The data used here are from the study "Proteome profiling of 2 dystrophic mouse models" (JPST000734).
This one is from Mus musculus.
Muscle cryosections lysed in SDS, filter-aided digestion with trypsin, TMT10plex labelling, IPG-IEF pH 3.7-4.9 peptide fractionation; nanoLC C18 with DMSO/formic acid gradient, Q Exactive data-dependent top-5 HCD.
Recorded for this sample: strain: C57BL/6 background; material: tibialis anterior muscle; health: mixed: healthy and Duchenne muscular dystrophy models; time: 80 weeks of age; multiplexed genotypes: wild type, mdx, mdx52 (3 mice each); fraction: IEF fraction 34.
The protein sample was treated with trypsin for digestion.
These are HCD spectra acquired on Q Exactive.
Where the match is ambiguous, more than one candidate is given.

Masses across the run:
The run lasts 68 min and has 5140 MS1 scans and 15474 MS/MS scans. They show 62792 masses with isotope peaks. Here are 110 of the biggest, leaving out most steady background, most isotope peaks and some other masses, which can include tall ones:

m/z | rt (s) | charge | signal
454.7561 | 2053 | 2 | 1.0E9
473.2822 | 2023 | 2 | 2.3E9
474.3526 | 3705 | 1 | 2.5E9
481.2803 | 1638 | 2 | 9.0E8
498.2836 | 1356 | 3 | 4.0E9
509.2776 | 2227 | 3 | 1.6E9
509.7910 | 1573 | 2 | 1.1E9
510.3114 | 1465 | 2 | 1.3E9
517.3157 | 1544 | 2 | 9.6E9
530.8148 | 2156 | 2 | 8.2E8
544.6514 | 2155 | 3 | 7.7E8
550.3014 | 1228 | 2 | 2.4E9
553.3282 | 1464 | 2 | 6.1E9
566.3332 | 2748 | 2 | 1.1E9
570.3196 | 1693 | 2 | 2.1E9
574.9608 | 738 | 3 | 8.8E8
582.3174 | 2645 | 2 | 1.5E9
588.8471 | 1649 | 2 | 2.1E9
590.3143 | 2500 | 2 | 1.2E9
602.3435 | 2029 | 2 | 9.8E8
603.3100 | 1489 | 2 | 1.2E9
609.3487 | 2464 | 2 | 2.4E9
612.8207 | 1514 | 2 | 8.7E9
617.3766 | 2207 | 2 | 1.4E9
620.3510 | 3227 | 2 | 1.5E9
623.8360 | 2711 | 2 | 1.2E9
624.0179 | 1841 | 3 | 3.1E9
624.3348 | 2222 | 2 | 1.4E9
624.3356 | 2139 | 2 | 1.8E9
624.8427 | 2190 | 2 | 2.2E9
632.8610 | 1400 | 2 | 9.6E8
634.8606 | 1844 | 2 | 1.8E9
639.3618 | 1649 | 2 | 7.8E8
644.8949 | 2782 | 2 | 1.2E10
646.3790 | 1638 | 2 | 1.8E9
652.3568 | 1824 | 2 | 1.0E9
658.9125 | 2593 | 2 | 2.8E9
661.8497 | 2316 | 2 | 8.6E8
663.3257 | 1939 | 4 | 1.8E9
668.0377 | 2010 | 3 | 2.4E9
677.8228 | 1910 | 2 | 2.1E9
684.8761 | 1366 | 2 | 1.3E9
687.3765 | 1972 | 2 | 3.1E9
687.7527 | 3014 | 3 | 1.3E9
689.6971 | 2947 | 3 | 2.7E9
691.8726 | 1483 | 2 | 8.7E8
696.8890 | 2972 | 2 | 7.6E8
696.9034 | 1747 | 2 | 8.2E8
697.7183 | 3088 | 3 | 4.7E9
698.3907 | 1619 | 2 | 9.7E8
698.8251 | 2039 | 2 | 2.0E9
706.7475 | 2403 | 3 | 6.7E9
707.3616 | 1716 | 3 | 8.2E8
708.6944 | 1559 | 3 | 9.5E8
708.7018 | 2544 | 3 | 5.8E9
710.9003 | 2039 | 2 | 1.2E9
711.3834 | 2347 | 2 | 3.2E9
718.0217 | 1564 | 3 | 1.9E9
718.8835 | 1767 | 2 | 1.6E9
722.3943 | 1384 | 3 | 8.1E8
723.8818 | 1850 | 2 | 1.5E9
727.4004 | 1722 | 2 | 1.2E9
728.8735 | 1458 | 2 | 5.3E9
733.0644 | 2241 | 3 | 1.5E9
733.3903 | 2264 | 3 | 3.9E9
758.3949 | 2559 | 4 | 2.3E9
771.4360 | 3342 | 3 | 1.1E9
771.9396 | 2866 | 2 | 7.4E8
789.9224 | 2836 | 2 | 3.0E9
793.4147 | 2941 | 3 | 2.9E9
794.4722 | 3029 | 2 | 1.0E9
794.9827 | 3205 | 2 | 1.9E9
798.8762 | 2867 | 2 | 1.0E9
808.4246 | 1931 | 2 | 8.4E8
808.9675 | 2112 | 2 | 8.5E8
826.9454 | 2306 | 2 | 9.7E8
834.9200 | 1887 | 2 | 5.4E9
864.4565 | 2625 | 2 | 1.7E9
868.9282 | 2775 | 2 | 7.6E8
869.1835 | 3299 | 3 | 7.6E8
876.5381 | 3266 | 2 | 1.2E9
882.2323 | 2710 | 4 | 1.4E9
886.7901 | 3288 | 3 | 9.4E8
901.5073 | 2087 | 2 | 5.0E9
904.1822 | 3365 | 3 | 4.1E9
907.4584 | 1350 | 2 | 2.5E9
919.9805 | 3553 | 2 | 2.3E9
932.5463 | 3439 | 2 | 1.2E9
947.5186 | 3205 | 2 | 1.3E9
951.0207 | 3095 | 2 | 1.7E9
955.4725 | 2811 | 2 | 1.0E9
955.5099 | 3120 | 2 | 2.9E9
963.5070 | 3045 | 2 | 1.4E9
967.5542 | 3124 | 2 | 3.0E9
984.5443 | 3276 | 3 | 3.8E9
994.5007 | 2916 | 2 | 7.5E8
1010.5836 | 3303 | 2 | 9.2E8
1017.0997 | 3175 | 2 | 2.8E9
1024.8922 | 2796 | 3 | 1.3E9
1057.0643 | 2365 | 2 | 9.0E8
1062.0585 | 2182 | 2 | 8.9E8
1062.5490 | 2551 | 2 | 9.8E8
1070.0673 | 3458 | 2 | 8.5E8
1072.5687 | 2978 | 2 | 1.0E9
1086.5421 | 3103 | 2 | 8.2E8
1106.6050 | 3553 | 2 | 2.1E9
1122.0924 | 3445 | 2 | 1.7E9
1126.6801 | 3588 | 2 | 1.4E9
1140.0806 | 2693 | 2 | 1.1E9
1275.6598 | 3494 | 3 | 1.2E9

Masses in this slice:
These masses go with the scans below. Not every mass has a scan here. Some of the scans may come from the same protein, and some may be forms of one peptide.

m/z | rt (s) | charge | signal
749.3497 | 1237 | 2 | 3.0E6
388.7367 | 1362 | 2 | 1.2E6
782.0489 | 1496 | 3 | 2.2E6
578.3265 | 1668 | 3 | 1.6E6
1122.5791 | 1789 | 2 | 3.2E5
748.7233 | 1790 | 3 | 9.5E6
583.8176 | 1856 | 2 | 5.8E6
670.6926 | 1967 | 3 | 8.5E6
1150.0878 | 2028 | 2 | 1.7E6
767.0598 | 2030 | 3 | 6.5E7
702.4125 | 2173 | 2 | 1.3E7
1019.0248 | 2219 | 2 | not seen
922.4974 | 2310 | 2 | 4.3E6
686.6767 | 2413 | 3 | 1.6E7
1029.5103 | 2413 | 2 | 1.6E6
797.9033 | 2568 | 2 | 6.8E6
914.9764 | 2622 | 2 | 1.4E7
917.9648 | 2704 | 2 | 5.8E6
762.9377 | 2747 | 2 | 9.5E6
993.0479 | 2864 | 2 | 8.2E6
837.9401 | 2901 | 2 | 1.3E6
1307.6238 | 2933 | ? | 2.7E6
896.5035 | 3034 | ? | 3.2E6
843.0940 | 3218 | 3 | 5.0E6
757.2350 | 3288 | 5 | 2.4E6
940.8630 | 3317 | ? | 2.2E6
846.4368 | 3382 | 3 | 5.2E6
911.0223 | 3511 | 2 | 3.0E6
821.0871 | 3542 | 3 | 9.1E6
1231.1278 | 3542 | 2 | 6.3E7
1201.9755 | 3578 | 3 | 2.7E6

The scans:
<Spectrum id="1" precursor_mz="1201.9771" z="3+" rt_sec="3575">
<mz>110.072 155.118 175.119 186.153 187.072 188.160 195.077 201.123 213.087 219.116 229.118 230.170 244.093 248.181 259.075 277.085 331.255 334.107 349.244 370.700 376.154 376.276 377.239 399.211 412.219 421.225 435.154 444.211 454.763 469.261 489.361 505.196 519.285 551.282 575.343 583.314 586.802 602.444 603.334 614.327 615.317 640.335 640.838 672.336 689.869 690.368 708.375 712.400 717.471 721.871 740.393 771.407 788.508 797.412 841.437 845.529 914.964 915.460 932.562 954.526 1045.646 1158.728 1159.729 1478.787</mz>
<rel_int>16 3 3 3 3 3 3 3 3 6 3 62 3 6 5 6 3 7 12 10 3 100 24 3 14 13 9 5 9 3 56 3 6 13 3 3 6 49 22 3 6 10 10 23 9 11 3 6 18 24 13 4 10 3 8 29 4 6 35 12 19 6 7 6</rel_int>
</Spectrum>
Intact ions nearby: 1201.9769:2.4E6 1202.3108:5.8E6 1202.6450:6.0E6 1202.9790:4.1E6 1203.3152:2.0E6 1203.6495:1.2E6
Peptide candidates:
#1 [TMT6plex]-FPEHTIM[Oxidation]AGNVVTGEM[Oxidation]VEELILSGADIIK[TMT6plex] | 0.99
Source protein: GMP reductase 1 (Gmpr, Q9DCZ1)
Peak labels: 110.072 is H immonium | 187.072 is GE internal | 201.123 is VT internal | 229.118 is VE internal | 230.170 is whole tag | 244.093 is GAD internal | 259.075 is EM[Oxidation]-H2O internal | 277.085 is EM[Oxidation] internal | 334.107 is GEM[Oxidation] internal | 349.244 is a1 | 370.700 is b4(2+) | 376.154 is EM[Oxidation]V internal | 376.276 is y1 | 377.239 is b1 | 412.219 is b5-H2O(2+) | 421.225 is b5(2+) | 435.154 is TGEM[Oxidation] internal | 489.361 is y2 | 505.196 is EM[Oxidation]VE internal | 551.282 is b7(2+) | 575.343 is a3 | 586.802 is b8(2+) | 602.444 is y3 | 603.334 is b3 | 615.317 is b9(2+) | 672.336 is b10(2+) | 712.400 is a4 | 717.471 is y4 | 721.871 is b11(2+) | 740.393 is b4 | 771.407 is b12(2+) | 788.508 is y5 | 841.437 is b5 | 845.529 is y6 | 914.964 is b15(2+) | 915.460 is b15(2+) M+1 | 932.562 is y7 | 954.526 is b6 | 1045.646 is y8 | 1158.728 is y9 | 1159.729 is y9 M+1

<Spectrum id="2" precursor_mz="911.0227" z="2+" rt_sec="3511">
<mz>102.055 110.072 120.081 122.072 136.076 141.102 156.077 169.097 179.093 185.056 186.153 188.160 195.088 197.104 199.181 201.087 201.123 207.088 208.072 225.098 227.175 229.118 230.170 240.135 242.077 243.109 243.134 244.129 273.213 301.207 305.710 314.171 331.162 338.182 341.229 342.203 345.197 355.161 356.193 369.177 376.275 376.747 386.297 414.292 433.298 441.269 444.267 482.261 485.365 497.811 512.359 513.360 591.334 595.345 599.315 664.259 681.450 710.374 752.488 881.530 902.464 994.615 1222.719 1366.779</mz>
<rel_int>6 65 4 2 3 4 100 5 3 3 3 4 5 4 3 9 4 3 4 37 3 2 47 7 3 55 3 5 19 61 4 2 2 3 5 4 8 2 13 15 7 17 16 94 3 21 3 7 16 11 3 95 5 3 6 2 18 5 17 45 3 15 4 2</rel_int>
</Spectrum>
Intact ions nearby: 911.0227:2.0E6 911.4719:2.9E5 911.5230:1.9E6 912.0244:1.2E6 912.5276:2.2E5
Peptide candidates:
#1 [TMT6plex]-ALVPAAELLDSGVISH | 0.99
Source protein: Plectin (Plec, Q9QXS1)
Peak labels: 102.055 is E immonium | 110.072 is H immonium | 141.102 is PA-CO internal | 156.077 is y1 | 169.097 is PA internal | 199.181 is LL-CO internal | 201.087 is AE internal | 201.123 is IS internal | 225.098 is y2-H2O | 227.175 is LL internal | 229.118 is LD internal | 230.170 is whole tag | 240.135 is PAA internal | 243.109 is y2 | 243.134 is EL internal | 244.129 is SGV internal | 273.213 is a1 | 301.207 is b1 | 314.171 is AEL internal | 338.182 is y3-H2O | 342.203 is LLD internal | 356.193 is y3 | 369.177 is PAAE internal | 386.297 is a2 | 414.292 is b2 | 482.261 is PAAEL internal | 485.365 is a3 | 513.360 is b3 | 595.345 is PAAELL internal | 599.315 is y6 | 681.450 is b5 | 752.488 is b6 | 881.530 is b7 | 994.615 is b8 | 1222.719 is b10 | 1366.779 is b12

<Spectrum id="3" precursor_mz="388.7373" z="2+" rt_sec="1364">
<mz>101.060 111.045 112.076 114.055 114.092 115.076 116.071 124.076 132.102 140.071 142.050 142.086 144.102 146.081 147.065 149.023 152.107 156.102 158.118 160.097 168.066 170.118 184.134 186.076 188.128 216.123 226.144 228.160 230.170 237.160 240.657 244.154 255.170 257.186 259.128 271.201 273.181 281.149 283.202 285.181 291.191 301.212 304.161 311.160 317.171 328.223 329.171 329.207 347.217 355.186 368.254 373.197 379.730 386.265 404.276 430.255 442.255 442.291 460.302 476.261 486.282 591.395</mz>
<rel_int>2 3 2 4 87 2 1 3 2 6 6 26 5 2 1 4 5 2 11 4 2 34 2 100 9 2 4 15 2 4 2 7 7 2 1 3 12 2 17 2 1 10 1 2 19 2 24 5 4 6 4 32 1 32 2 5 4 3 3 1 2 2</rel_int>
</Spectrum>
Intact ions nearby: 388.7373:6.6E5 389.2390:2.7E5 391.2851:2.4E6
Peptide candidates: unassigned

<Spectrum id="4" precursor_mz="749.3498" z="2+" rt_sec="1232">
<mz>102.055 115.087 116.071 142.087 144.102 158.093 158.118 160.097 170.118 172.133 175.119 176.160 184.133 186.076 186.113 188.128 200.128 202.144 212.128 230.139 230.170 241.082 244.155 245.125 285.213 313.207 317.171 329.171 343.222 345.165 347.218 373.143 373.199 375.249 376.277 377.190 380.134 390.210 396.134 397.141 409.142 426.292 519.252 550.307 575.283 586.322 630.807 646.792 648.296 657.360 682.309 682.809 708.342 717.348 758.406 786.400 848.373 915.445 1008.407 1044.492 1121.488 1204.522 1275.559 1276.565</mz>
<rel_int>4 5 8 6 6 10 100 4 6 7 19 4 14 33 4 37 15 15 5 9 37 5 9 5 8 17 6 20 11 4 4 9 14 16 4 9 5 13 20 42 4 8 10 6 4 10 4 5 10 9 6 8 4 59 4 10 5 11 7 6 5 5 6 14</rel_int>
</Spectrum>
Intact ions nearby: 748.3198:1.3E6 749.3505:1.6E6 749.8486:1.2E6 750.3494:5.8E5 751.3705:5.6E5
Peptide candidates:
#1 [TMT6plex]-M[Oxidation]LC[Carbamidomethyl]AEEEQSR | 0.90
Source protein: Growth factor receptor-bound protein 14 (Grb14, Q9JLM9)
Peak labels: 102.055 is E immonium | 158.093 is y1-NH3 | 175.119 is y1 | 230.170 is whole tag | 245.125 is y2-NH3 | 390.210 is y3 | 426.292 is b2-CH4SO | 519.252 is y4 | 586.322 is b3-CH4SO | 648.296 is y5 | 657.360 is b4-CH4SO | 717.348 is precursor-CH4SO(2+) | 786.400 is b5-CH4SO | 848.373 is y7 | 915.445 is b6-CH4SO | 1008.407 is y8 | 1044.492 is b7-CH4SO | 1121.488 is y9

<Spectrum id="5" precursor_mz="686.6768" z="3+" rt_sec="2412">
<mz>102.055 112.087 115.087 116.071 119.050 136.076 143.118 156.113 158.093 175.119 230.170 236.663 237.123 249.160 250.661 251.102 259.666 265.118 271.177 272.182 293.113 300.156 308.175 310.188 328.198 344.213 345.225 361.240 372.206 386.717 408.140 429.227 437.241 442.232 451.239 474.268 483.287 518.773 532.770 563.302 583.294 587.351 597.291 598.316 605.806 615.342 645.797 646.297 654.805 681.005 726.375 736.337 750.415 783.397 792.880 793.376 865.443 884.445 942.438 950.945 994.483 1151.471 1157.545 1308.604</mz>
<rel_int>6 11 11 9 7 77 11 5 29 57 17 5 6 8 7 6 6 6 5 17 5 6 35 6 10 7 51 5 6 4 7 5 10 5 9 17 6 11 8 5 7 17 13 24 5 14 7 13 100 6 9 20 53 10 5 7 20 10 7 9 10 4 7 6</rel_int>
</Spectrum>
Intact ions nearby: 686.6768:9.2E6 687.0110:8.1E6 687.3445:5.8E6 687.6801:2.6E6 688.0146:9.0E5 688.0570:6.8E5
Peptide candidates:
#1 [TMT6plex]-NRDQGTYEDYLEGLR | 0.99
Source protein: Myosin light chain 6B (Myl6b, Q8CI43)
Peak labels: 102.055 is E immonium | 112.087 is R-NH3 immonium | 136.076 is Y immonium | 158.093 is y1-NH3 | 175.119 is y1 | 230.170 is whole tag | 237.123 is TY-CO internal | 250.661 is b2(2+) | 265.118 is TY internal | 271.177 is y2-NH3 | 293.113 is YE internal | 300.156 is LEG internal | 308.175 is b3(2+) | 328.198 is y3-NH3 | 344.213 is b1 | 345.225 is y3 | 372.206 is b4(2+) | 408.140 is YED internal | 442.232 is b6-H2O(2+) | 451.239 is b6(2+) | 474.268 is y4 | 483.287 is b2-NH3 | 532.770 is b7(2+) | 587.351 is y5 | 597.291 is b8(2+) | 598.316 is b3-NH3 | 615.342 is b3 | 645.797 is b9-H2O(2+) | 646.297 is b9-NH3(2+) | 654.805 is b9(2+) | 681.005 is precursor-NH3(3+) | 726.375 is b4-NH3 | 736.337 is b10(2+) | 750.415 is y6 | 783.397 is b5-NH3 | 792.880 is b11(2+) | 793.376 is b11(2+) M+1 | 865.443 is y7 | 884.445 is b6-NH3 | 994.483 is y8 | 1157.545 is y9 | 1308.604 is b9

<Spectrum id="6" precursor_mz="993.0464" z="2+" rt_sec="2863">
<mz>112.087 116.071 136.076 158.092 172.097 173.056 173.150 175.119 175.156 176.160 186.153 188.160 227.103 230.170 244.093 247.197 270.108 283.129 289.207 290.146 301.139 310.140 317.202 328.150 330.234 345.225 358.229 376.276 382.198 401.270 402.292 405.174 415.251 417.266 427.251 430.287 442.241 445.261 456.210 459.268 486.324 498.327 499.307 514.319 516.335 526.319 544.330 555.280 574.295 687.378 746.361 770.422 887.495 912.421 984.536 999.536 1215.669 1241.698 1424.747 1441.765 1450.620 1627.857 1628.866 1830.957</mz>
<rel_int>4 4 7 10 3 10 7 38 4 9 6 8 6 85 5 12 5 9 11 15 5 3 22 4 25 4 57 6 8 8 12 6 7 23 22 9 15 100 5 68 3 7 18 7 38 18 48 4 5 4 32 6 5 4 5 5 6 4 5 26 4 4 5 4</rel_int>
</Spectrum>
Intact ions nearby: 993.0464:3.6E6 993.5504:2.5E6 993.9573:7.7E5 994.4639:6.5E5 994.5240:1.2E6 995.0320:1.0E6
Peptide candidates:
#1 [TMT6plex]-QSVPETQVSILDNGLR | 0.99
Source protein: Cytochrome b-c1 complex subunit 1, mitochondrial (Uqcrc1, Q9CZ13)
Peak labels: 112.087 is R-NH3 immonium | 158.092 is y1-NH3 | 175.119 is y1 | 227.103 is PE internal | 230.170 is whole tag | 310.140 is PET-H2O internal | 328.150 is PET internal | 330.234 is a1 | 345.225 is y3 | 358.229 is b1 | 417.266 is a2 | 427.251 is b2-H2O | 442.241 is y4-NH3 | 445.261 is b2 | 456.210 is PETQ internal | 459.268 is y4 | 516.335 is a3 | 526.319 is b3-H2O | 544.330 is b3 | 555.280 is PETQV internal | 574.295 is y5 | 687.378 is y6 | 770.422 is b5 | 887.495 is y8 | 984.536 is precursor-NH3(2+) | 999.536 is b7 | 1215.669 is y11 | 1424.747 is y13-NH3 | 1441.765 is y13 | 1627.857 is y15 | 1628.866 is y15 M+1

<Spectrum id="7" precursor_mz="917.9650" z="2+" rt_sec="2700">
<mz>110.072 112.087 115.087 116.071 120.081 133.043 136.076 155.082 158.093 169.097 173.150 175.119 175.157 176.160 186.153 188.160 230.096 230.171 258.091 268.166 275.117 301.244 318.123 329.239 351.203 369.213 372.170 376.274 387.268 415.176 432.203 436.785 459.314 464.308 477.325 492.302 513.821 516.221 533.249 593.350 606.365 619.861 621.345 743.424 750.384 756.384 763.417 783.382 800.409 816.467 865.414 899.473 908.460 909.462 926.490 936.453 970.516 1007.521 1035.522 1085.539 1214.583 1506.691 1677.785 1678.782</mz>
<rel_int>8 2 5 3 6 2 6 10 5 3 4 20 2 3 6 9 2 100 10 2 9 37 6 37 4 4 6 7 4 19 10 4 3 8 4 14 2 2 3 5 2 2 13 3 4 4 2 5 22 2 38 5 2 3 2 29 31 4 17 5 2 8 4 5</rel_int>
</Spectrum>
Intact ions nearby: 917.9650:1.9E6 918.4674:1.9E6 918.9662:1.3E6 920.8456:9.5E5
Peptide candidates:
#1 [TMT6plex]-VYEEDAVPGLTPC[Carbamidomethyl]R | 0.99
Source protein: Cytochrome b-c1 complex subunit 1, mitochondrial (Uqcrc1, Q9CZ13)
Peak labels: 112.087 is R-NH3 immonium | 133.043 is C(cam) immonium | 136.076 is Y immonium | 155.082 is PG internal | 158.093 is y1-NH3 | 175.119 is y1 | 230.096 is PC[Carbamidomethyl]-CO internal | 230.171 is whole tag | 258.091 is PC[Carbamidomethyl] internal | 268.166 is AVP internal | 301.244 is a1 | 318.123 is y2-NH3 | 329.239 is b1 | 369.213 is PGLT internal | 415.176 is y3-NH3 | 432.203 is y3 | 464.308 is a2 | 492.302 is b2 | 516.221 is y4-NH3 | 533.249 is y4 | 593.350 is a3 | 621.345 is b3 | 750.384 is b4 | 783.382 is y7-NH3 | 800.409 is y7 | 865.414 is b5 | 899.473 is y8 | 908.460 is a6 | 936.453 is b6 | 970.516 is y9 | 1007.521 is a7 | 1035.522 is b7 | 1085.539 is y10 | 1214.583 is y11 | 1506.691 is y13

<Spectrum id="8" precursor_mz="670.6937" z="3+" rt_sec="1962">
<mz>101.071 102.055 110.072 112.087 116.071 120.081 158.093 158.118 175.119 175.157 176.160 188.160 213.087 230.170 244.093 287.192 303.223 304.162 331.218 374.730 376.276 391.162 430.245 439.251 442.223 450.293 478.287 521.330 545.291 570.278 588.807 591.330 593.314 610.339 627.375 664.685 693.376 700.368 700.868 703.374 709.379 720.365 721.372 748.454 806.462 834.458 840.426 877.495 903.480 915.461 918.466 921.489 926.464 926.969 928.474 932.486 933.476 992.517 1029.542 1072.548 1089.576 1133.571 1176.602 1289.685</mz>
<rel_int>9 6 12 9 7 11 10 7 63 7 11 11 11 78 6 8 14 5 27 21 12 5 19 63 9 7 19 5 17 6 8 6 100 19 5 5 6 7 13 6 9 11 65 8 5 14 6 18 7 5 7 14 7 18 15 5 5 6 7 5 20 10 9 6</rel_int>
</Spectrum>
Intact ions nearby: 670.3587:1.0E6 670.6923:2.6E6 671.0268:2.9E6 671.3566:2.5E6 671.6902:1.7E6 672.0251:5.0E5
Peptide candidates:
#1 [TMT6plex]-TFDQLSPDESK[TMT6plex]ER | 0.99
Source protein: Reticulocalbin-1 (Rcn1, Q05186)
Peak labels: 101.071 is Q immonium | 102.055 is E immonium | 112.087 is R-NH3 immonium | 120.081 is F immonium | 158.093 is y1-NH3 | 175.119 is y1 | 213.087 is PD internal | 230.170 is whole tag | 244.093 is DQ internal | 303.223 is a1 | 304.162 is y2 | 331.218 is b1 | 374.730 is y4(2+) | 391.162 is FDQ internal | 430.245 is y5-H2O(2+) | 439.251 is y5(2+) | 450.293 is a2 | 478.287 is b2 | 545.291 is y7(2+) | 588.807 is y8(2+) | 593.314 is b3 | 664.685 is precursor-H2O(3+) | 693.376 is a4 | 700.368 is y10-H2O(2+) | 700.868 is y10-NH3(2+) | 709.379 is y10(2+) | 721.372 is b4 | 748.454 is y4 | 806.462 is a5 | 834.458 is b5 | 840.426 is y12(2+) | 877.495 is y5 | 903.480 is b6-H2O | 915.461 is PDESK[TMT6plex]E internal | 921.489 is b6 | 992.517 is y6 | 1072.548 is y7-NH3 | 1089.576 is y7 | 1133.571 is b8 | 1176.602 is y8 | 1289.685 is y9

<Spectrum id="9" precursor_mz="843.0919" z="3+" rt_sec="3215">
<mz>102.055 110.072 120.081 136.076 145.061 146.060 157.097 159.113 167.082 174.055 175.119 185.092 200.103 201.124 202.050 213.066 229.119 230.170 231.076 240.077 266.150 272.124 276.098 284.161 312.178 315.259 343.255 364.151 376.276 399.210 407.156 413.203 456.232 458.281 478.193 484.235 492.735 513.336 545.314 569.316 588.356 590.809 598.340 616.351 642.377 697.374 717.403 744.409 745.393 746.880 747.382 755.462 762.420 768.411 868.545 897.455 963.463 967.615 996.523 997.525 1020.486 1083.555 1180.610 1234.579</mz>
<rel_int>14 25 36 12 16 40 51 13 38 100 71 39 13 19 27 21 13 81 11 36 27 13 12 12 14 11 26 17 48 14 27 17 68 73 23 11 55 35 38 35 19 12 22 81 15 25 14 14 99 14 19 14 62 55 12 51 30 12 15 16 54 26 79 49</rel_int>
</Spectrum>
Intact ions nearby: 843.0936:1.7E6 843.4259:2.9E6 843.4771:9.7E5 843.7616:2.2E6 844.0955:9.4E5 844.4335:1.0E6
Peptide candidates:
#1 [TMT6plex]-IDSAEW[Dioxidation]GVDLPSVEAQLGSHR | 0.90
Source protein: Plectin (Plec, Q9QXS1)
Peak labels: 102.055 is E immonium | 110.072 is H immonium | 145.061 is GS internal | 157.097 is GV internal | 167.082 is PS-H2O internal | 175.119 is y1 | 185.092 is PS internal | 200.103 is AQ internal | 201.124 is DL-CO internal | 229.119 is DL internal | 230.170 is whole tag | 266.150 is PSV-H2O internal | 272.124 is GVD internal | 276.098 is W[Dioxidation]G internal | 284.161 is PSV internal | 312.178 is y2 | 315.259 is a1 | 343.255 is b1 | 399.210 is y3 | 413.203 is DLPS internal | 456.232 is y4 | 458.281 is b2 | 545.314 is b3 | 569.316 is y5 | 588.356 is a4 | 590.809 is y11(2+) | 598.340 is b4-H2O | 616.351 is b4 | 697.374 is y6 | 717.403 is a5 | 745.393 is b5 | 768.411 is y7 | 897.455 is y8 | 963.463 is b6 | 996.523 is y9 | 997.525 is y9 M+1 | 1020.486 is b7 | 1083.555 is y10 | 1180.610 is y11 | 1234.579 is b9

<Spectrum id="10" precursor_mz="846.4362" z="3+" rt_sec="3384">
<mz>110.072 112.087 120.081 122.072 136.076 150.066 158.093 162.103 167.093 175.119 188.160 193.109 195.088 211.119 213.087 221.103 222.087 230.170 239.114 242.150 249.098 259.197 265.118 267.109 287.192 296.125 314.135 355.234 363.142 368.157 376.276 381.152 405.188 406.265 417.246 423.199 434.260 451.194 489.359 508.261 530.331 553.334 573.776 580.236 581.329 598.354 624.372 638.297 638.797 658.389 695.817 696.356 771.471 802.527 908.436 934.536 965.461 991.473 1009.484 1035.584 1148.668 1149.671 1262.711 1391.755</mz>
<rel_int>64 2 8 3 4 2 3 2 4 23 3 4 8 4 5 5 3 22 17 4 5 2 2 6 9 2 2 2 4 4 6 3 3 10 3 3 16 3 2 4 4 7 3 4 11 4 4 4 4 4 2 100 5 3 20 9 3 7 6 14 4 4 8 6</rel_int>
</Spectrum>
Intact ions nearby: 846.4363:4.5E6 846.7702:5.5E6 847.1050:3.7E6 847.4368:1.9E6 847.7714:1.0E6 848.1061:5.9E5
Peptide candidates:
#1 [TMT6plex]-GFFDPN[Deamidated]THENLTYLQLLER | 0.98
Source protein: Plectin (Plec, Q9QXS1) (or a close relative)
Peak labels: 110.072 is H immonium | 112.087 is R-NH3 immonium | 120.081 is F immonium | 136.076 is Y immonium | 158.093 is y1-NH3 | 175.119 is y1 | 211.119 is TH-CO internal | 213.087 is DP internal | 221.103 is TH-H2O internal | 230.170 is whole tag | 239.114 is TH internal | 242.150 is LQ internal | 249.098 is HE-H2O internal | 259.197 is a1 | 265.118 is TY internal | 267.109 is HE internal | 287.192 is b1 | 296.125 is PN[Deamidated]T-H2O internal | 314.135 is PN[Deamidated]T internal | 355.234 is LQL internal | 363.142 is HEN-H2O internal | 368.157 is THE internal | 381.152 is HEN internal | 406.265 is a2 | 417.246 is y3 | 434.260 is b2 | 451.194 is PN[Deamidated]TH internal | 530.331 is y4 | 553.334 is a3 | 573.776 is b8(2+) | 580.236 is PN[Deamidated]THE internal | 581.329 is b3 | 638.297 is b9(2+) | 638.797 is b9(2+) M+1 | 658.389 is y5 | 696.356 is b4 | 771.471 is y6 | 908.436 is b6 | 934.536 is y7 | 991.473 is b7-H2O | 1009.484 is b7 | 1035.584 is y8 | 1148.668 is y9 | 1149.671 is y9 M+1 | 1262.711 is y10 | 1391.755 is y11

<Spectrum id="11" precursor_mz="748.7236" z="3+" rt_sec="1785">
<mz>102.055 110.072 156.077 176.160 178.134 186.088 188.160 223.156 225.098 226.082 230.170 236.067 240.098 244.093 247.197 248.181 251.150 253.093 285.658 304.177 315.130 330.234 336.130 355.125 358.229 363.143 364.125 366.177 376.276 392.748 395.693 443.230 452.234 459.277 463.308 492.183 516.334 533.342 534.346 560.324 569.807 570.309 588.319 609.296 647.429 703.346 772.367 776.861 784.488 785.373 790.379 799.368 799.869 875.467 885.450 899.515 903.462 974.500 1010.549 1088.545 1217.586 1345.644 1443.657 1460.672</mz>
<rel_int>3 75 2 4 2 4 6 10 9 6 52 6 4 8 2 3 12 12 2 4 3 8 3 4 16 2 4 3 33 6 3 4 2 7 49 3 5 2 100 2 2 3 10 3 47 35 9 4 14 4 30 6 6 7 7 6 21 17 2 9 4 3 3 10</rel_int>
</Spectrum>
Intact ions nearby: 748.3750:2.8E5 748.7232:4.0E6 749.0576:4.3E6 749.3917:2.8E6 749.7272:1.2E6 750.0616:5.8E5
Peptide candidates:
#1 [TMT6plex]-QTEDSLANEQDHLASK[TMT6plex] | 0.99
Source protein: Kinectin (Ktn1, Q61595)
Peak labels: 102.055 is E immonium | 110.072 is H immonium | 186.088 is AN internal | 223.156 is y2-H2O(2+) | 225.098 is DH-CO internal | 226.082 is NE-H2O internal | 230.170 is whole tag | 244.093 is NE internal | 251.150 is HL internal | 253.093 is DH internal | 315.130 is ANE internal | 330.234 is a1 | 358.229 is b1 | 366.177 is DHL internal | 376.276 is y1 | 392.748 is y5(2+) | 459.277 is b2 | 463.308 is y2 | 516.334 is y3-H2O | 534.346 is y3 | 560.324 is a3 | 569.807 is y8-H2O(2+) | 570.309 is b3-H2O | 588.319 is b3 | 647.429 is y4 | 703.346 is b4 | 772.367 is b5-H2O | 784.488 is y5 | 790.379 is b5 | 799.368 is b12(2+) | 799.869 is b12(2+) M+1 | 875.467 is a6 | 885.450 is b6-H2O | 899.515 is y6 | 903.462 is b6 | 974.500 is b7 | 1010.549 is y7-NH3 | 1088.545 is b8 | 1217.586 is b9 | 1345.644 is b10 | 1443.657 is b11-NH3 | 1460.672 is b11

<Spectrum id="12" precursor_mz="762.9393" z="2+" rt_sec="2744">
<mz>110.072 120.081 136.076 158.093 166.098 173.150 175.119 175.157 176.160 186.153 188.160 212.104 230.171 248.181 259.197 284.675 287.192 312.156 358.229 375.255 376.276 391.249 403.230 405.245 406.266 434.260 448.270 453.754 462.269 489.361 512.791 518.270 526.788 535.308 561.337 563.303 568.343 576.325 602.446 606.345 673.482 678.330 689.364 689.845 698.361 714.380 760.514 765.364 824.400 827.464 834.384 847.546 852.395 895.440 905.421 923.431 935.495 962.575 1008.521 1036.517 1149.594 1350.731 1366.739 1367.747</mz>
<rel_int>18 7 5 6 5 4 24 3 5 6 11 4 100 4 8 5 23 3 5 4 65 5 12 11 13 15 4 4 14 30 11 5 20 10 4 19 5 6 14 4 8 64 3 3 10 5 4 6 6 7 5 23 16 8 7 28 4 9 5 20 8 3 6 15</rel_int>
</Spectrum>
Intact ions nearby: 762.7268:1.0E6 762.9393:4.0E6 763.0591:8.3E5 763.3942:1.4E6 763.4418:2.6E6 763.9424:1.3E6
Peptide candidates:
#1 [TMT6plex]-GFEDSSALLK[TMT6plex] | 0.99
Source protein: Deoxyhypusine hydroxylase (Dohh, Q99LN9)
Peak labels: 120.081 is F immonium | 230.171 is whole tag | 259.197 is a1 | 287.192 is b1 | 376.276 is y1 | 406.266 is a2 | 434.260 is b2 | 489.361 is y2 | 535.308 is a3 | 563.303 is b3 | 602.446 is y3 | 673.482 is y4 | 678.330 is b4 | 760.514 is y5 | 765.364 is b5 | 824.400 is a6 | 834.384 is b6-H2O | 847.546 is y6 | 852.395 is b6 | 895.440 is a7 | 905.421 is b7-H2O | 923.431 is b7 | 962.575 is y7 | 1008.521 is a8 | 1036.517 is b8 | 1149.594 is b9

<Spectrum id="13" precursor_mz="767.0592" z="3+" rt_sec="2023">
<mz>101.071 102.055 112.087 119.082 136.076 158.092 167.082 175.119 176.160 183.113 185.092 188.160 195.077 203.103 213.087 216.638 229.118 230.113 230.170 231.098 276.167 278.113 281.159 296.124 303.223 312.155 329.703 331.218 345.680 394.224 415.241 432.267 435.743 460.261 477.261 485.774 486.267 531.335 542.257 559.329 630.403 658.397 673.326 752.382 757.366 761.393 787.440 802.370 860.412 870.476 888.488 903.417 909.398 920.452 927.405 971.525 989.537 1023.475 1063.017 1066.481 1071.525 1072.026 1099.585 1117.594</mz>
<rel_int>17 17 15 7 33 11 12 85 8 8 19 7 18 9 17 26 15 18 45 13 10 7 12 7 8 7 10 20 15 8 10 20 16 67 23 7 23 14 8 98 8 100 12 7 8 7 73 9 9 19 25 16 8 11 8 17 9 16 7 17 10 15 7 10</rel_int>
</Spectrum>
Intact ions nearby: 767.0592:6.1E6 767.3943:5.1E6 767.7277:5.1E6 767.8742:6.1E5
Peptide candidates:
#1 [TMT6plex]-TEVVETTQVYTEEETRR | 0.99
Source protein: Plectin (Plec, Q9QXS1)
Peak labels: 101.071 is Q immonium | 102.055 is E immonium | 112.087 is R-NH3 immonium | 136.076 is Y immonium | 158.092 is y1-NH3 | 175.119 is y1 | 185.092 is TT-H2O internal | 203.103 is TT internal | 213.087 is ET-H2O internal | 216.638 is y3(2+) | 229.118 is EV internal | 230.113 is TQ internal | 230.170 is whole tag | 231.098 is ET internal | 281.159 is y4(2+) | 303.223 is a1 | 331.218 is b1 | 345.680 is y5(2+) | 415.241 is y3-NH3 | 432.267 is y3 | 460.261 is b2 | 531.335 is a3 | 542.257 is y8(2+) | 559.329 is b3 | 630.403 is a4 | 658.397 is b4 | 673.326 is y5-NH3 | 787.440 is b5 | 802.370 is y6-NH3 | 870.476 is b6-H2O | 888.488 is b6 | 903.417 is y7-NH3 | 920.452 is y7 | 971.525 is b7-H2O | 989.537 is b7 | 1066.481 is y8-NH3 | 1099.585 is b8-H2O | 1117.594 is b8

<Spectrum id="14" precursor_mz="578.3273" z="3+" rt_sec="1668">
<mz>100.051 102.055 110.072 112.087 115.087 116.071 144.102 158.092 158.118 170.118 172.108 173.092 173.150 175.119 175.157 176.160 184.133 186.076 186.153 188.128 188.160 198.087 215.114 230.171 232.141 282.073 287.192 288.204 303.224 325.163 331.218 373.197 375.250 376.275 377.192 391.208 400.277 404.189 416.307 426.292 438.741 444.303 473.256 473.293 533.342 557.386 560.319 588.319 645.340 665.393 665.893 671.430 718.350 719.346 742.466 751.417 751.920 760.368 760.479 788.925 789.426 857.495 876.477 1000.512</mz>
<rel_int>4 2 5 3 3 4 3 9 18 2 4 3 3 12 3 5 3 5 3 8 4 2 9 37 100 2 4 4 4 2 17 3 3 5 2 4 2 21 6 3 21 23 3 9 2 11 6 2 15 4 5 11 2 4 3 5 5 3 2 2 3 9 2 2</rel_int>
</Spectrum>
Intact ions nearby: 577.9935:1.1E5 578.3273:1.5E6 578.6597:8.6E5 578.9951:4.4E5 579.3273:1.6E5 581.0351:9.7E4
Peptide candidates:
#1 [TMT6plex]-TIINADK[TMT6plex]DGDGR | 0.99
Source protein: Calcineurin subunit B type 1 (Ppp3r1, Q63810)
Peak labels: 112.087 is R-NH3 immonium | 158.092 is y1-NH3 | 175.119 is y1 | 215.114 is y2-NH3 | 230.171 is whole tag | 232.141 is y2 | 303.224 is a1 | 331.218 is b1 | 404.189 is y4 | 416.307 is a2 | 426.292 is b2-H2O | 438.741 is y6(2+) | 444.303 is b2 | 473.293 is DK[TMT6plex] internal | 557.386 is b3 | 588.319 is DK[TMT6plex]D internal | 645.340 is y10(2+) | 665.393 is b8(2+) | 665.893 is b8(2+) M+1 | 671.430 is b4 | 742.466 is b5 | 751.417 is b10(2+) | 751.920 is b10(2+) M+1 | 857.495 is b6 | 876.477 is y6

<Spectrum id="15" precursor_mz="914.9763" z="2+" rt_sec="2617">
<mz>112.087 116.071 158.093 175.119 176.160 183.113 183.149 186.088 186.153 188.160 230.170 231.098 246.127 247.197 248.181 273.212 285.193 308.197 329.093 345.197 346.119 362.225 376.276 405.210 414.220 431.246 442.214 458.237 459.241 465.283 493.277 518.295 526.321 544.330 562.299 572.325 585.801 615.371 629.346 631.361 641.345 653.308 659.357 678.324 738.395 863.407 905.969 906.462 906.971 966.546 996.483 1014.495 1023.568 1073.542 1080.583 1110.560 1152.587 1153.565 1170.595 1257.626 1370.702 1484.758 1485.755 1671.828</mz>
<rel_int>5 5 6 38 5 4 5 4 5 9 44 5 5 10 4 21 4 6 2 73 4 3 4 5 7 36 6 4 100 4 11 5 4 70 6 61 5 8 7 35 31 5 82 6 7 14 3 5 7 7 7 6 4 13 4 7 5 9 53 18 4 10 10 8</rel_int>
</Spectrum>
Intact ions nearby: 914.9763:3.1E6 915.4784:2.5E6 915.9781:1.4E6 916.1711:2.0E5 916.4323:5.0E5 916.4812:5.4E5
Peptide candidates:
#1 [TMT6plex]-DNLSPPLGQC[Carbamidomethyl]LTER | 0.99
Source protein: Prothrombin (F2, P19221)
Peak labels: 112.087 is R-NH3 immonium | 158.093 is y1-NH3 | 175.119 is y1 | 186.088 is GQ internal | 230.170 is whole tag | 231.098 is TE internal | 308.197 is PPL internal | 345.197 is b1 | 346.119 is GQC[Carbamidomethyl] internal | 405.210 is y3 | 431.246 is a2 | 442.214 is b2-NH3 | 459.241 is b2 | 493.277 is PPLGQ internal | 518.295 is y4 | 544.330 is a3 | 572.325 is b3 | 585.801 is y10(2+) | 631.361 is a4 | 641.345 is b4-H2O | 653.308 is PPLGQC[Carbamidomethyl] internal | 659.357 is b4 | 678.324 is y5 | 738.395 is b5-H2O | 863.407 is y7 | 905.969 is precursor-H2O(2+) | 906.462 is precursor-NH3(2+) | 906.971 is precursor-NH3(2+) M+1 | 966.546 is b7 | 1023.568 is b8 | 1073.542 is y9 | 1152.587 is y10-H2O | 1153.565 is y10-NH3 | 1170.595 is y10 | 1257.626 is y11 | 1370.702 is y12 | 1484.758 is y13 | 1485.755 is y13 M+1

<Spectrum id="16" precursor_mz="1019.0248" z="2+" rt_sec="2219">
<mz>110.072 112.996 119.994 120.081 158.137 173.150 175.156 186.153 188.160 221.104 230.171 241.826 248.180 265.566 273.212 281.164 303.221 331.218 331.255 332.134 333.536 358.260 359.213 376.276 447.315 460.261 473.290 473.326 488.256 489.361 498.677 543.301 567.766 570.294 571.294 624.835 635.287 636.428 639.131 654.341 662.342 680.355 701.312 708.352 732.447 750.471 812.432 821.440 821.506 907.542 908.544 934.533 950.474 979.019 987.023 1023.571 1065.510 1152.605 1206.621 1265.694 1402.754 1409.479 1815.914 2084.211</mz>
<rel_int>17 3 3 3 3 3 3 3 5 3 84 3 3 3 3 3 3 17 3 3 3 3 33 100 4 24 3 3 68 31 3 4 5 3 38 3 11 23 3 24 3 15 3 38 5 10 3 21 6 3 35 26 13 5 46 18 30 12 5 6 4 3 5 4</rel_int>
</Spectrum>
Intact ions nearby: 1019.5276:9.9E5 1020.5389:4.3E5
Peptide candidates:
#1 [TMT6plex]-EEM[Oxidation]HLEDSANFIK[TMT6plex] | 0.99
Source protein: Sarcoplasmic/endoplasmic reticulum calcium ATPase 2 (Atp2a2, O55143)
Peak labels: 110.072 is H immonium | 120.081 is F immonium | 230.171 is whole tag | 331.218 is a1 | 359.213 is b1 | 376.276 is y1 | 460.261 is a2 | 488.256 is b2 | 489.361 is y2 | 571.294 is b3-CH4SO | 624.835 is y9-NH3(2+) | 635.287 is b3 | 636.428 is y3 | 701.312 is b10(2+) | 708.352 is b4-CH4SO | 750.471 is y4 | 821.440 is b5-CH4SO | 821.506 is y5 | 908.544 is y6 | 950.474 is b6-CH4SO | 987.023 is precursor-CH4SO(2+) | 1023.571 is y7 | 1065.510 is b7-CH4SO | 1152.605 is y8 | 1265.694 is y9 | 1402.754 is y10

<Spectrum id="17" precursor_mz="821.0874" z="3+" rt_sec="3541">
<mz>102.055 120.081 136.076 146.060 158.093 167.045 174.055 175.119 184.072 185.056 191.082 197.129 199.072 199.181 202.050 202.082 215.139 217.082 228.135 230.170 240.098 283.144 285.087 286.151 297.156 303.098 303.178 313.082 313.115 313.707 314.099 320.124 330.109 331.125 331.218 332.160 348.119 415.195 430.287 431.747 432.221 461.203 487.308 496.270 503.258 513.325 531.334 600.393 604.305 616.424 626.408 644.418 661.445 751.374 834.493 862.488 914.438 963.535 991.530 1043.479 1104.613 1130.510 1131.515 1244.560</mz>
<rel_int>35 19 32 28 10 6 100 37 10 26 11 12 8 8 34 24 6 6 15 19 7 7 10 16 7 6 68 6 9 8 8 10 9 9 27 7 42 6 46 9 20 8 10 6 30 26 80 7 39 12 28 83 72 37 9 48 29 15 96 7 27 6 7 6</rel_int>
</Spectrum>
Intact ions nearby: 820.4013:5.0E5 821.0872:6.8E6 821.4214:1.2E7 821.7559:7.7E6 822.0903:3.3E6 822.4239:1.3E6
Peptide candidates:
#1 [TMT6plex]-TVTIW[Dioxidation]EIINSEYFTAEQR | 0.90
Source protein: Plectin (Plec, Q9QXS1)
Peak labels: 102.055 is E immonium | 120.081 is F immonium | 136.076 is Y immonium | 158.093 is y1-NH3 | 175.119 is y1 | 184.072 is NS-H2O internal | 197.129 is TI-H2O internal | 199.072 is SE-H2O internal | 202.082 is NS internal | 215.139 is TI internal | 217.082 is SE internal | 228.135 is IN internal | 230.170 is whole tag | 286.151 is y2-NH3 | 303.178 is y2 | 313.115 is NSE-H2O internal | 320.124 is W[Dioxidation]E-CO internal | 330.109 is W[Dioxidation]E-H2O internal | 331.125 is NSE internal | 331.218 is b1 | 332.160 is IW[Dioxidation] internal | 348.119 is W[Dioxidation]E internal | 415.195 is y3-NH3 | 430.287 is b2 | 432.221 is y3 | 461.203 is IW[Dioxidation]E internal | 503.258 is y4 | 513.325 is b3-H2O | 531.334 is b3 | 604.305 is y5 | 616.424 is a4 | 626.408 is b4-H2O | 644.418 is b4 | 751.374 is y6 | 834.493 is a5 | 862.488 is b5 | 914.438 is y7 | 963.535 is a6 | 991.530 is b6 | 1043.479 is y8 | 1104.613 is b7 | 1130.510 is y9 | 1131.515 is y9 M+1 | 1244.560 is y10

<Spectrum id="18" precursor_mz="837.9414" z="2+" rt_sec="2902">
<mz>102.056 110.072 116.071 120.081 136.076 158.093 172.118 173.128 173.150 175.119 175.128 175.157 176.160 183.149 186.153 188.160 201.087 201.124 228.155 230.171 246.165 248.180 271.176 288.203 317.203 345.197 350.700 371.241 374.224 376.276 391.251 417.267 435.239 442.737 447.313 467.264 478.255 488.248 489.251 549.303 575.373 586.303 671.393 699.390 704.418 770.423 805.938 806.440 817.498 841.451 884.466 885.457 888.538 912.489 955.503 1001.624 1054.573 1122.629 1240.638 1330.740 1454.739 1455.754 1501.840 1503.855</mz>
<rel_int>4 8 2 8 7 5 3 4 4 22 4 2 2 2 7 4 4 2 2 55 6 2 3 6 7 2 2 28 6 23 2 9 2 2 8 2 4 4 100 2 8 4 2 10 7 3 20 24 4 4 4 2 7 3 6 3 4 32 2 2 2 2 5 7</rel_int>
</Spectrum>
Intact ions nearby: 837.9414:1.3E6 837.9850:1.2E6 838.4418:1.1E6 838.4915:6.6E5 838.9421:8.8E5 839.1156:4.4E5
Peptide candidates:
#1 [TMT6plex]-SGDPIANAVADM[Oxidation]LR | 0.99
Source protein: Tropomodulin-4 (Tmod4, Q9JLH8)
Peak labels: 158.093 is y1-NH3 | 175.119 is y1 | 230.171 is whole tag | 271.176 is y2-NH3 | 288.203 is y2 | 317.203 is b1 | 371.241 is y3-CH4SO | 374.224 is b2 | 435.239 is y3 | 467.264 is PIANA internal | 489.251 is b3 | 586.303 is b4 | 671.393 is a5 | 699.390 is b5 | 770.423 is b6 | 805.938 is precursor-CH4SO(2+) | 806.440 is precursor-CH4SO(2+) M+1 | 841.451 is y8-CH4SO | 884.466 is b7 | 912.489 is y9-CH4SO | 955.503 is b8 | 1054.573 is b9 | 1122.629 is y11-CH4SO | 1240.638 is b11

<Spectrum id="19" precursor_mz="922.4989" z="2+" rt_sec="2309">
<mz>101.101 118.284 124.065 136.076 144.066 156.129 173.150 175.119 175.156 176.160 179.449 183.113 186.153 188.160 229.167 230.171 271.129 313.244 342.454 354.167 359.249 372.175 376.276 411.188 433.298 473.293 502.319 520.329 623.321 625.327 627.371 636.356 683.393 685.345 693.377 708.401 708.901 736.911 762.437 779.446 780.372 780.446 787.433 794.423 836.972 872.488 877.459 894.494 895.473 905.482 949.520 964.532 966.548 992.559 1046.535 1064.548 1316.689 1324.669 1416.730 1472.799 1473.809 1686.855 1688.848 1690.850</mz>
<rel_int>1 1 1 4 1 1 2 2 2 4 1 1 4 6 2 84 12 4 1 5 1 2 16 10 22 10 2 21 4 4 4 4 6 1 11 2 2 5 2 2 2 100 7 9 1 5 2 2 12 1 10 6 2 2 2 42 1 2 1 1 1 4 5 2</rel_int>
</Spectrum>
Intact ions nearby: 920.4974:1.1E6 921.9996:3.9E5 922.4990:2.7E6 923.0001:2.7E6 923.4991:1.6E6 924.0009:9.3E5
Peptide candidates:
#1 [TMT6plex]-AVTGYK[Succinyl]DPYSGK[TMT6plex] | 0.85
Source protein: Plectin (Plec, Q9QXS1)
Peak labels: 136.076 is Y immonium | 230.171 is whole tag | 359.249 is y1-NH3 | 376.276 is y1 | 433.298 is y2 | 502.319 is y3-H2O | 520.329 is y3 | 683.393 is y4 | 762.437 is y5-H2O | 780.446 is y5 | 877.459 is y6-H2O | 895.473 is y6 | 949.520 is b6 | 1046.535 is b7-H2O | 1064.548 is b7 | 1324.669 is b9

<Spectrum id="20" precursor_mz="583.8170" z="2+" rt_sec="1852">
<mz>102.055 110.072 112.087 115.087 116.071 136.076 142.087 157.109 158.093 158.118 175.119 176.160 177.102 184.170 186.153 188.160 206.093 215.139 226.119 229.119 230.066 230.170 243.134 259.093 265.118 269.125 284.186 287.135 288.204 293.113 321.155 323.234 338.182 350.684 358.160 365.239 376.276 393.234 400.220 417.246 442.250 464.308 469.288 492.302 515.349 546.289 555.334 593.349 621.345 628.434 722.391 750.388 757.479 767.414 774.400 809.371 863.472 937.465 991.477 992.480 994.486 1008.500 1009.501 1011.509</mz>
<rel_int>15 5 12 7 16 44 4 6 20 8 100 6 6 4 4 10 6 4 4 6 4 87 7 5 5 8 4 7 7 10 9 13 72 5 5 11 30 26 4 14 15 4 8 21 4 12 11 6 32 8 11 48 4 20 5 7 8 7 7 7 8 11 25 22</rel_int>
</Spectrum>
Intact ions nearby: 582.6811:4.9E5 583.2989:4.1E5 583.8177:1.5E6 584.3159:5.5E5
Peptide candidates:
#1 [TMT6plex]-YVEEIER | 0.99
Source protein: KN motif and ankyrin repeat domain-containing protein 3 (Kank3, Q9Z1P7)
Peak labels: 102.055 is E immonium | 112.087 is R-NH3 immonium | 136.076 is Y immonium | 157.109 is y1-H2O | 158.093 is y1-NH3 | 175.119 is y1 | 230.170 is whole tag | 287.135 is y2-NH3 | 358.160 is VEE internal | 365.239 is a1 | 393.234 is b1 | 400.220 is y3-NH3 | 417.246 is y3 | 464.308 is a2 | 492.302 is b2 | 546.289 is y4 | 593.349 is a3 | 621.345 is b3 | 722.391 is a4 | 750.388 is b4 | 774.400 is y6 | 863.472 is b5

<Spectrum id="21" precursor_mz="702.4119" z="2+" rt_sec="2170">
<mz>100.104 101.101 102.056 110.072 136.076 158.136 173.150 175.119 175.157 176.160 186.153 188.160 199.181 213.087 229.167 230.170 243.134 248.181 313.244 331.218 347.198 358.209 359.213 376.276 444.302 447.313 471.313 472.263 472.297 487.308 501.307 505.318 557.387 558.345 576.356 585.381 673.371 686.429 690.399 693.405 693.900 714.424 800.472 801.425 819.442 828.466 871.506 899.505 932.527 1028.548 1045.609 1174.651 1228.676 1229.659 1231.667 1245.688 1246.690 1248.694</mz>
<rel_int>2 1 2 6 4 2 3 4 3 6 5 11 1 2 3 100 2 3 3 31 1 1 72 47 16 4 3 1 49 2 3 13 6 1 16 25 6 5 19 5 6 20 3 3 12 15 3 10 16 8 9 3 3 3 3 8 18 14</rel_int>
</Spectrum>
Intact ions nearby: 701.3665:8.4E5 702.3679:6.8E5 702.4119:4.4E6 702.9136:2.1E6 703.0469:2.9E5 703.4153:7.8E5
Peptide candidates:
#1 [TMT6plex]-ELLENAEK[TMT6plex] | 0.85
#2 [TMT6plex]-EIIENAEK[TMT6plex] | 0.15
I/L variants: identical fragment masses.
Source protein: Glypican-4 (Gpc4, P51655) (or a close relative)
Peak labels (first sequence): 102.056 is E immonium | 230.170 is whole tag | 243.134 is LE internal | 331.218 is a1 | 359.213 is b1 | 376.276 is y1 | 444.302 is a2 | 472.297 is b2 | 487.308 is y2-H2O | 505.318 is y2 | 557.387 is a3 | 558.345 is y3-H2O | 576.356 is y3 | 585.381 is b3 | 673.371 is y4-NH3 | 686.429 is a4 | 690.399 is y4 | 693.405 is precursor-H2O(2+) | 693.900 is precursor-NH3(2+) | 714.424 is b4 | 800.472 is a5 | 801.425 is y5-H2O | 819.442 is y5 | 828.466 is b5 | 871.506 is a6 | 899.505 is b6 | 932.527 is y6 | 1028.548 is b7 | 1045.609 is y7

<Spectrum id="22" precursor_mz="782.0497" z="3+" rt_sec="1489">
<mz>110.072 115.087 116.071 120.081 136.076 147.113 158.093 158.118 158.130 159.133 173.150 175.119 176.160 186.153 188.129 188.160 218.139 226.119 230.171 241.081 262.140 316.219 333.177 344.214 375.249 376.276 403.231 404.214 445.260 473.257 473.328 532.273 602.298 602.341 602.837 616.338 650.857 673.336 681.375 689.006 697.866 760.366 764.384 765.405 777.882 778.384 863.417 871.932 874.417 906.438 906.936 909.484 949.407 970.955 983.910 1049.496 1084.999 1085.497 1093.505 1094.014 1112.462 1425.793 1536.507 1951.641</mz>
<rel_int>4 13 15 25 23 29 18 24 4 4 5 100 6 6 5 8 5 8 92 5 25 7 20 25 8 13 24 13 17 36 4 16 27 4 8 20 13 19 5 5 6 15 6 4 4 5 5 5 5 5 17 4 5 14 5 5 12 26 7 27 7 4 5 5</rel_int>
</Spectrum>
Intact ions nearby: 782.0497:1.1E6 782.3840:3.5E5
Peptide candidates:
#1 [TMT6plex]-NEEASNK[TMT6plex]YC[Carbamidomethyl]QEELDR isolated at M+1 | 0.90
Source protein: Guanylate-binding protein 6 (Gbp6, A0A0G2JDV3)
Peak labels: 136.076 is Y immonium | 158.093 is y1-NH3 | 175.119 is y1 | 230.171 is whole tag | 316.219 is a1 | 344.214 is b1 | 403.231 is y3 | 445.260 is a2 | 473.257 is b2 | 532.273 is y4 | 602.298 is b3 | 616.338 is b7(2+) | 673.336 is b4 | 697.866 is b8(2+) | 760.366 is b5 | 777.882 is b9(2+) | 778.384 is b9(2+) M+1 | 874.417 is b6 | 906.438 is b11(2+) | 906.936 is b11(2+) M+1 | 949.407 is y7 | 970.955 is b12(2+) | 1084.999 is b14(2+) | 1085.497 is b14(2+) M+1 | 1112.462 is y8

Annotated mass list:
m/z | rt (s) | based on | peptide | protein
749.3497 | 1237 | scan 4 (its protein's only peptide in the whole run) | [TMT6plex]-M[Oxidation]LC[Carbamidomethyl]AEEEQSR | Grb14 (rests on one peptide)
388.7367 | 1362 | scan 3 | unknown | -
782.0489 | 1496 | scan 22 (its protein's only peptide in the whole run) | [TMT6plex]-NEEASNK[TMT6plex]YC[Carbamidomethyl]QEELDR isolated at M+1 | Gbp6 (rests on one peptide)
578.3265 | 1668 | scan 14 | [TMT6plex]-TIINADK[TMT6plex]DGDGR | Ppp3r1
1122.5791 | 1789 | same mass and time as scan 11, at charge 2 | [TMT6plex]-QTEDSLANEQDHLASK[TMT6plex] | Ktn1
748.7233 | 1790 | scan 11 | [TMT6plex]-QTEDSLANEQDHLASK[TMT6plex] | Ktn1
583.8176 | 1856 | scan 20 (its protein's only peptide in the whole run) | [TMT6plex]-YVEEIER | Kank3 (rests on one peptide)
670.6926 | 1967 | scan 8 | [TMT6plex]-TFDQLSPDESK[TMT6plex]ER | Rcn1
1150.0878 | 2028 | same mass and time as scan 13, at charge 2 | [TMT6plex]-TEVVETTQVYTEEETRR | Plec
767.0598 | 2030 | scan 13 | [TMT6plex]-TEVVETTQVYTEEETRR | Plec
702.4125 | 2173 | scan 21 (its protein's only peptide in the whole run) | [TMT6plex]-ELLENAEK[TMT6plex] | Gpc4 (or a close relative) (rests on one peptide)
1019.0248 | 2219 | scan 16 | [TMT6plex]-EEM[Oxidation]HLEDSANFIK[TMT6plex] | Atp2a2
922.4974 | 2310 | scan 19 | [TMT6plex]-AVTGYK[Succinyl]DPYSGK[TMT6plex] | Plec
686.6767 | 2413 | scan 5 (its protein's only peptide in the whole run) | [TMT6plex]-NRDQGTYEDYLEGLR | Myl6b (rests on one peptide)
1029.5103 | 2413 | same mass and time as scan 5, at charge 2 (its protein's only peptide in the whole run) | [TMT6plex]-NRDQGTYEDYLEGLR | Myl6b (rests on one peptide)
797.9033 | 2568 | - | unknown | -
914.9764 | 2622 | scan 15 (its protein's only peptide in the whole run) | [TMT6plex]-DNLSPPLGQC[Carbamidomethyl]LTER | F2 (rests on one peptide)
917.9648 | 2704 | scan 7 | [TMT6plex]-VYEEDAVPGLTPC[Carbamidomethyl]R | Uqcrc1
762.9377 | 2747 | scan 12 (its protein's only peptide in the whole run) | [TMT6plex]-GFEDSSALLK[TMT6plex] | Dohh (rests on one peptide)
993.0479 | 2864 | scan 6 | [TMT6plex]-QSVPETQVSILDNGLR | Uqcrc1
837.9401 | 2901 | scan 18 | [TMT6plex]-SGDPIANAVADM[Oxidation]LR | Tmod4
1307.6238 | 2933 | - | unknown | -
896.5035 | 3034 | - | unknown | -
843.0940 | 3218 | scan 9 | [TMT6plex]-IDSAEW[Dioxidation]GVDLPSVEAQLGSHR | Plec
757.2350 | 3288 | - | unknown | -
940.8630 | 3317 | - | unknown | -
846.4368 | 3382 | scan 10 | [TMT6plex]-GFFDPN[Deamidated]THENLTYLQLLER | Plec (or a close relative)
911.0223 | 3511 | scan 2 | [TMT6plex]-ALVPAAELLDSGVISH | Plec
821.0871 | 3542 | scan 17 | [TMT6plex]-TVTIW[Dioxidation]EIINSEYFTAEQR | Plec
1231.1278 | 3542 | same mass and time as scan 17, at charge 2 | [TMT6plex]-TVTIW[Dioxidation]EIINSEYFTAEQR | Plec
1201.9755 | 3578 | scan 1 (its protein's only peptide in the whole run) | [TMT6plex]-FPEHTIM[Oxidation]AGNVVTGEM[Oxidation]VEELILSGADIIK[TMT6plex] | Gmpr (rests on one peptide)

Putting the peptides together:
- Scans 2, 9, 10, 13, 17 and 19: 6 peptides of Plectin (Plec, Q9QXS1). These scans cover residues 684-704, 2996-3014, 3065-3082, 3123-3138, 3693-3709 and 4154-4165 of its 4691 residues. 1 of the peptides could also come from a close relative.
- Scans 6 and 7: 2 peptides of Cytochrome b-c1 complex subunit 1, mitochondrial (Uqcrc1, Q9CZ13). These scans cover residues 43-58 and 256-269 of its 480 residues.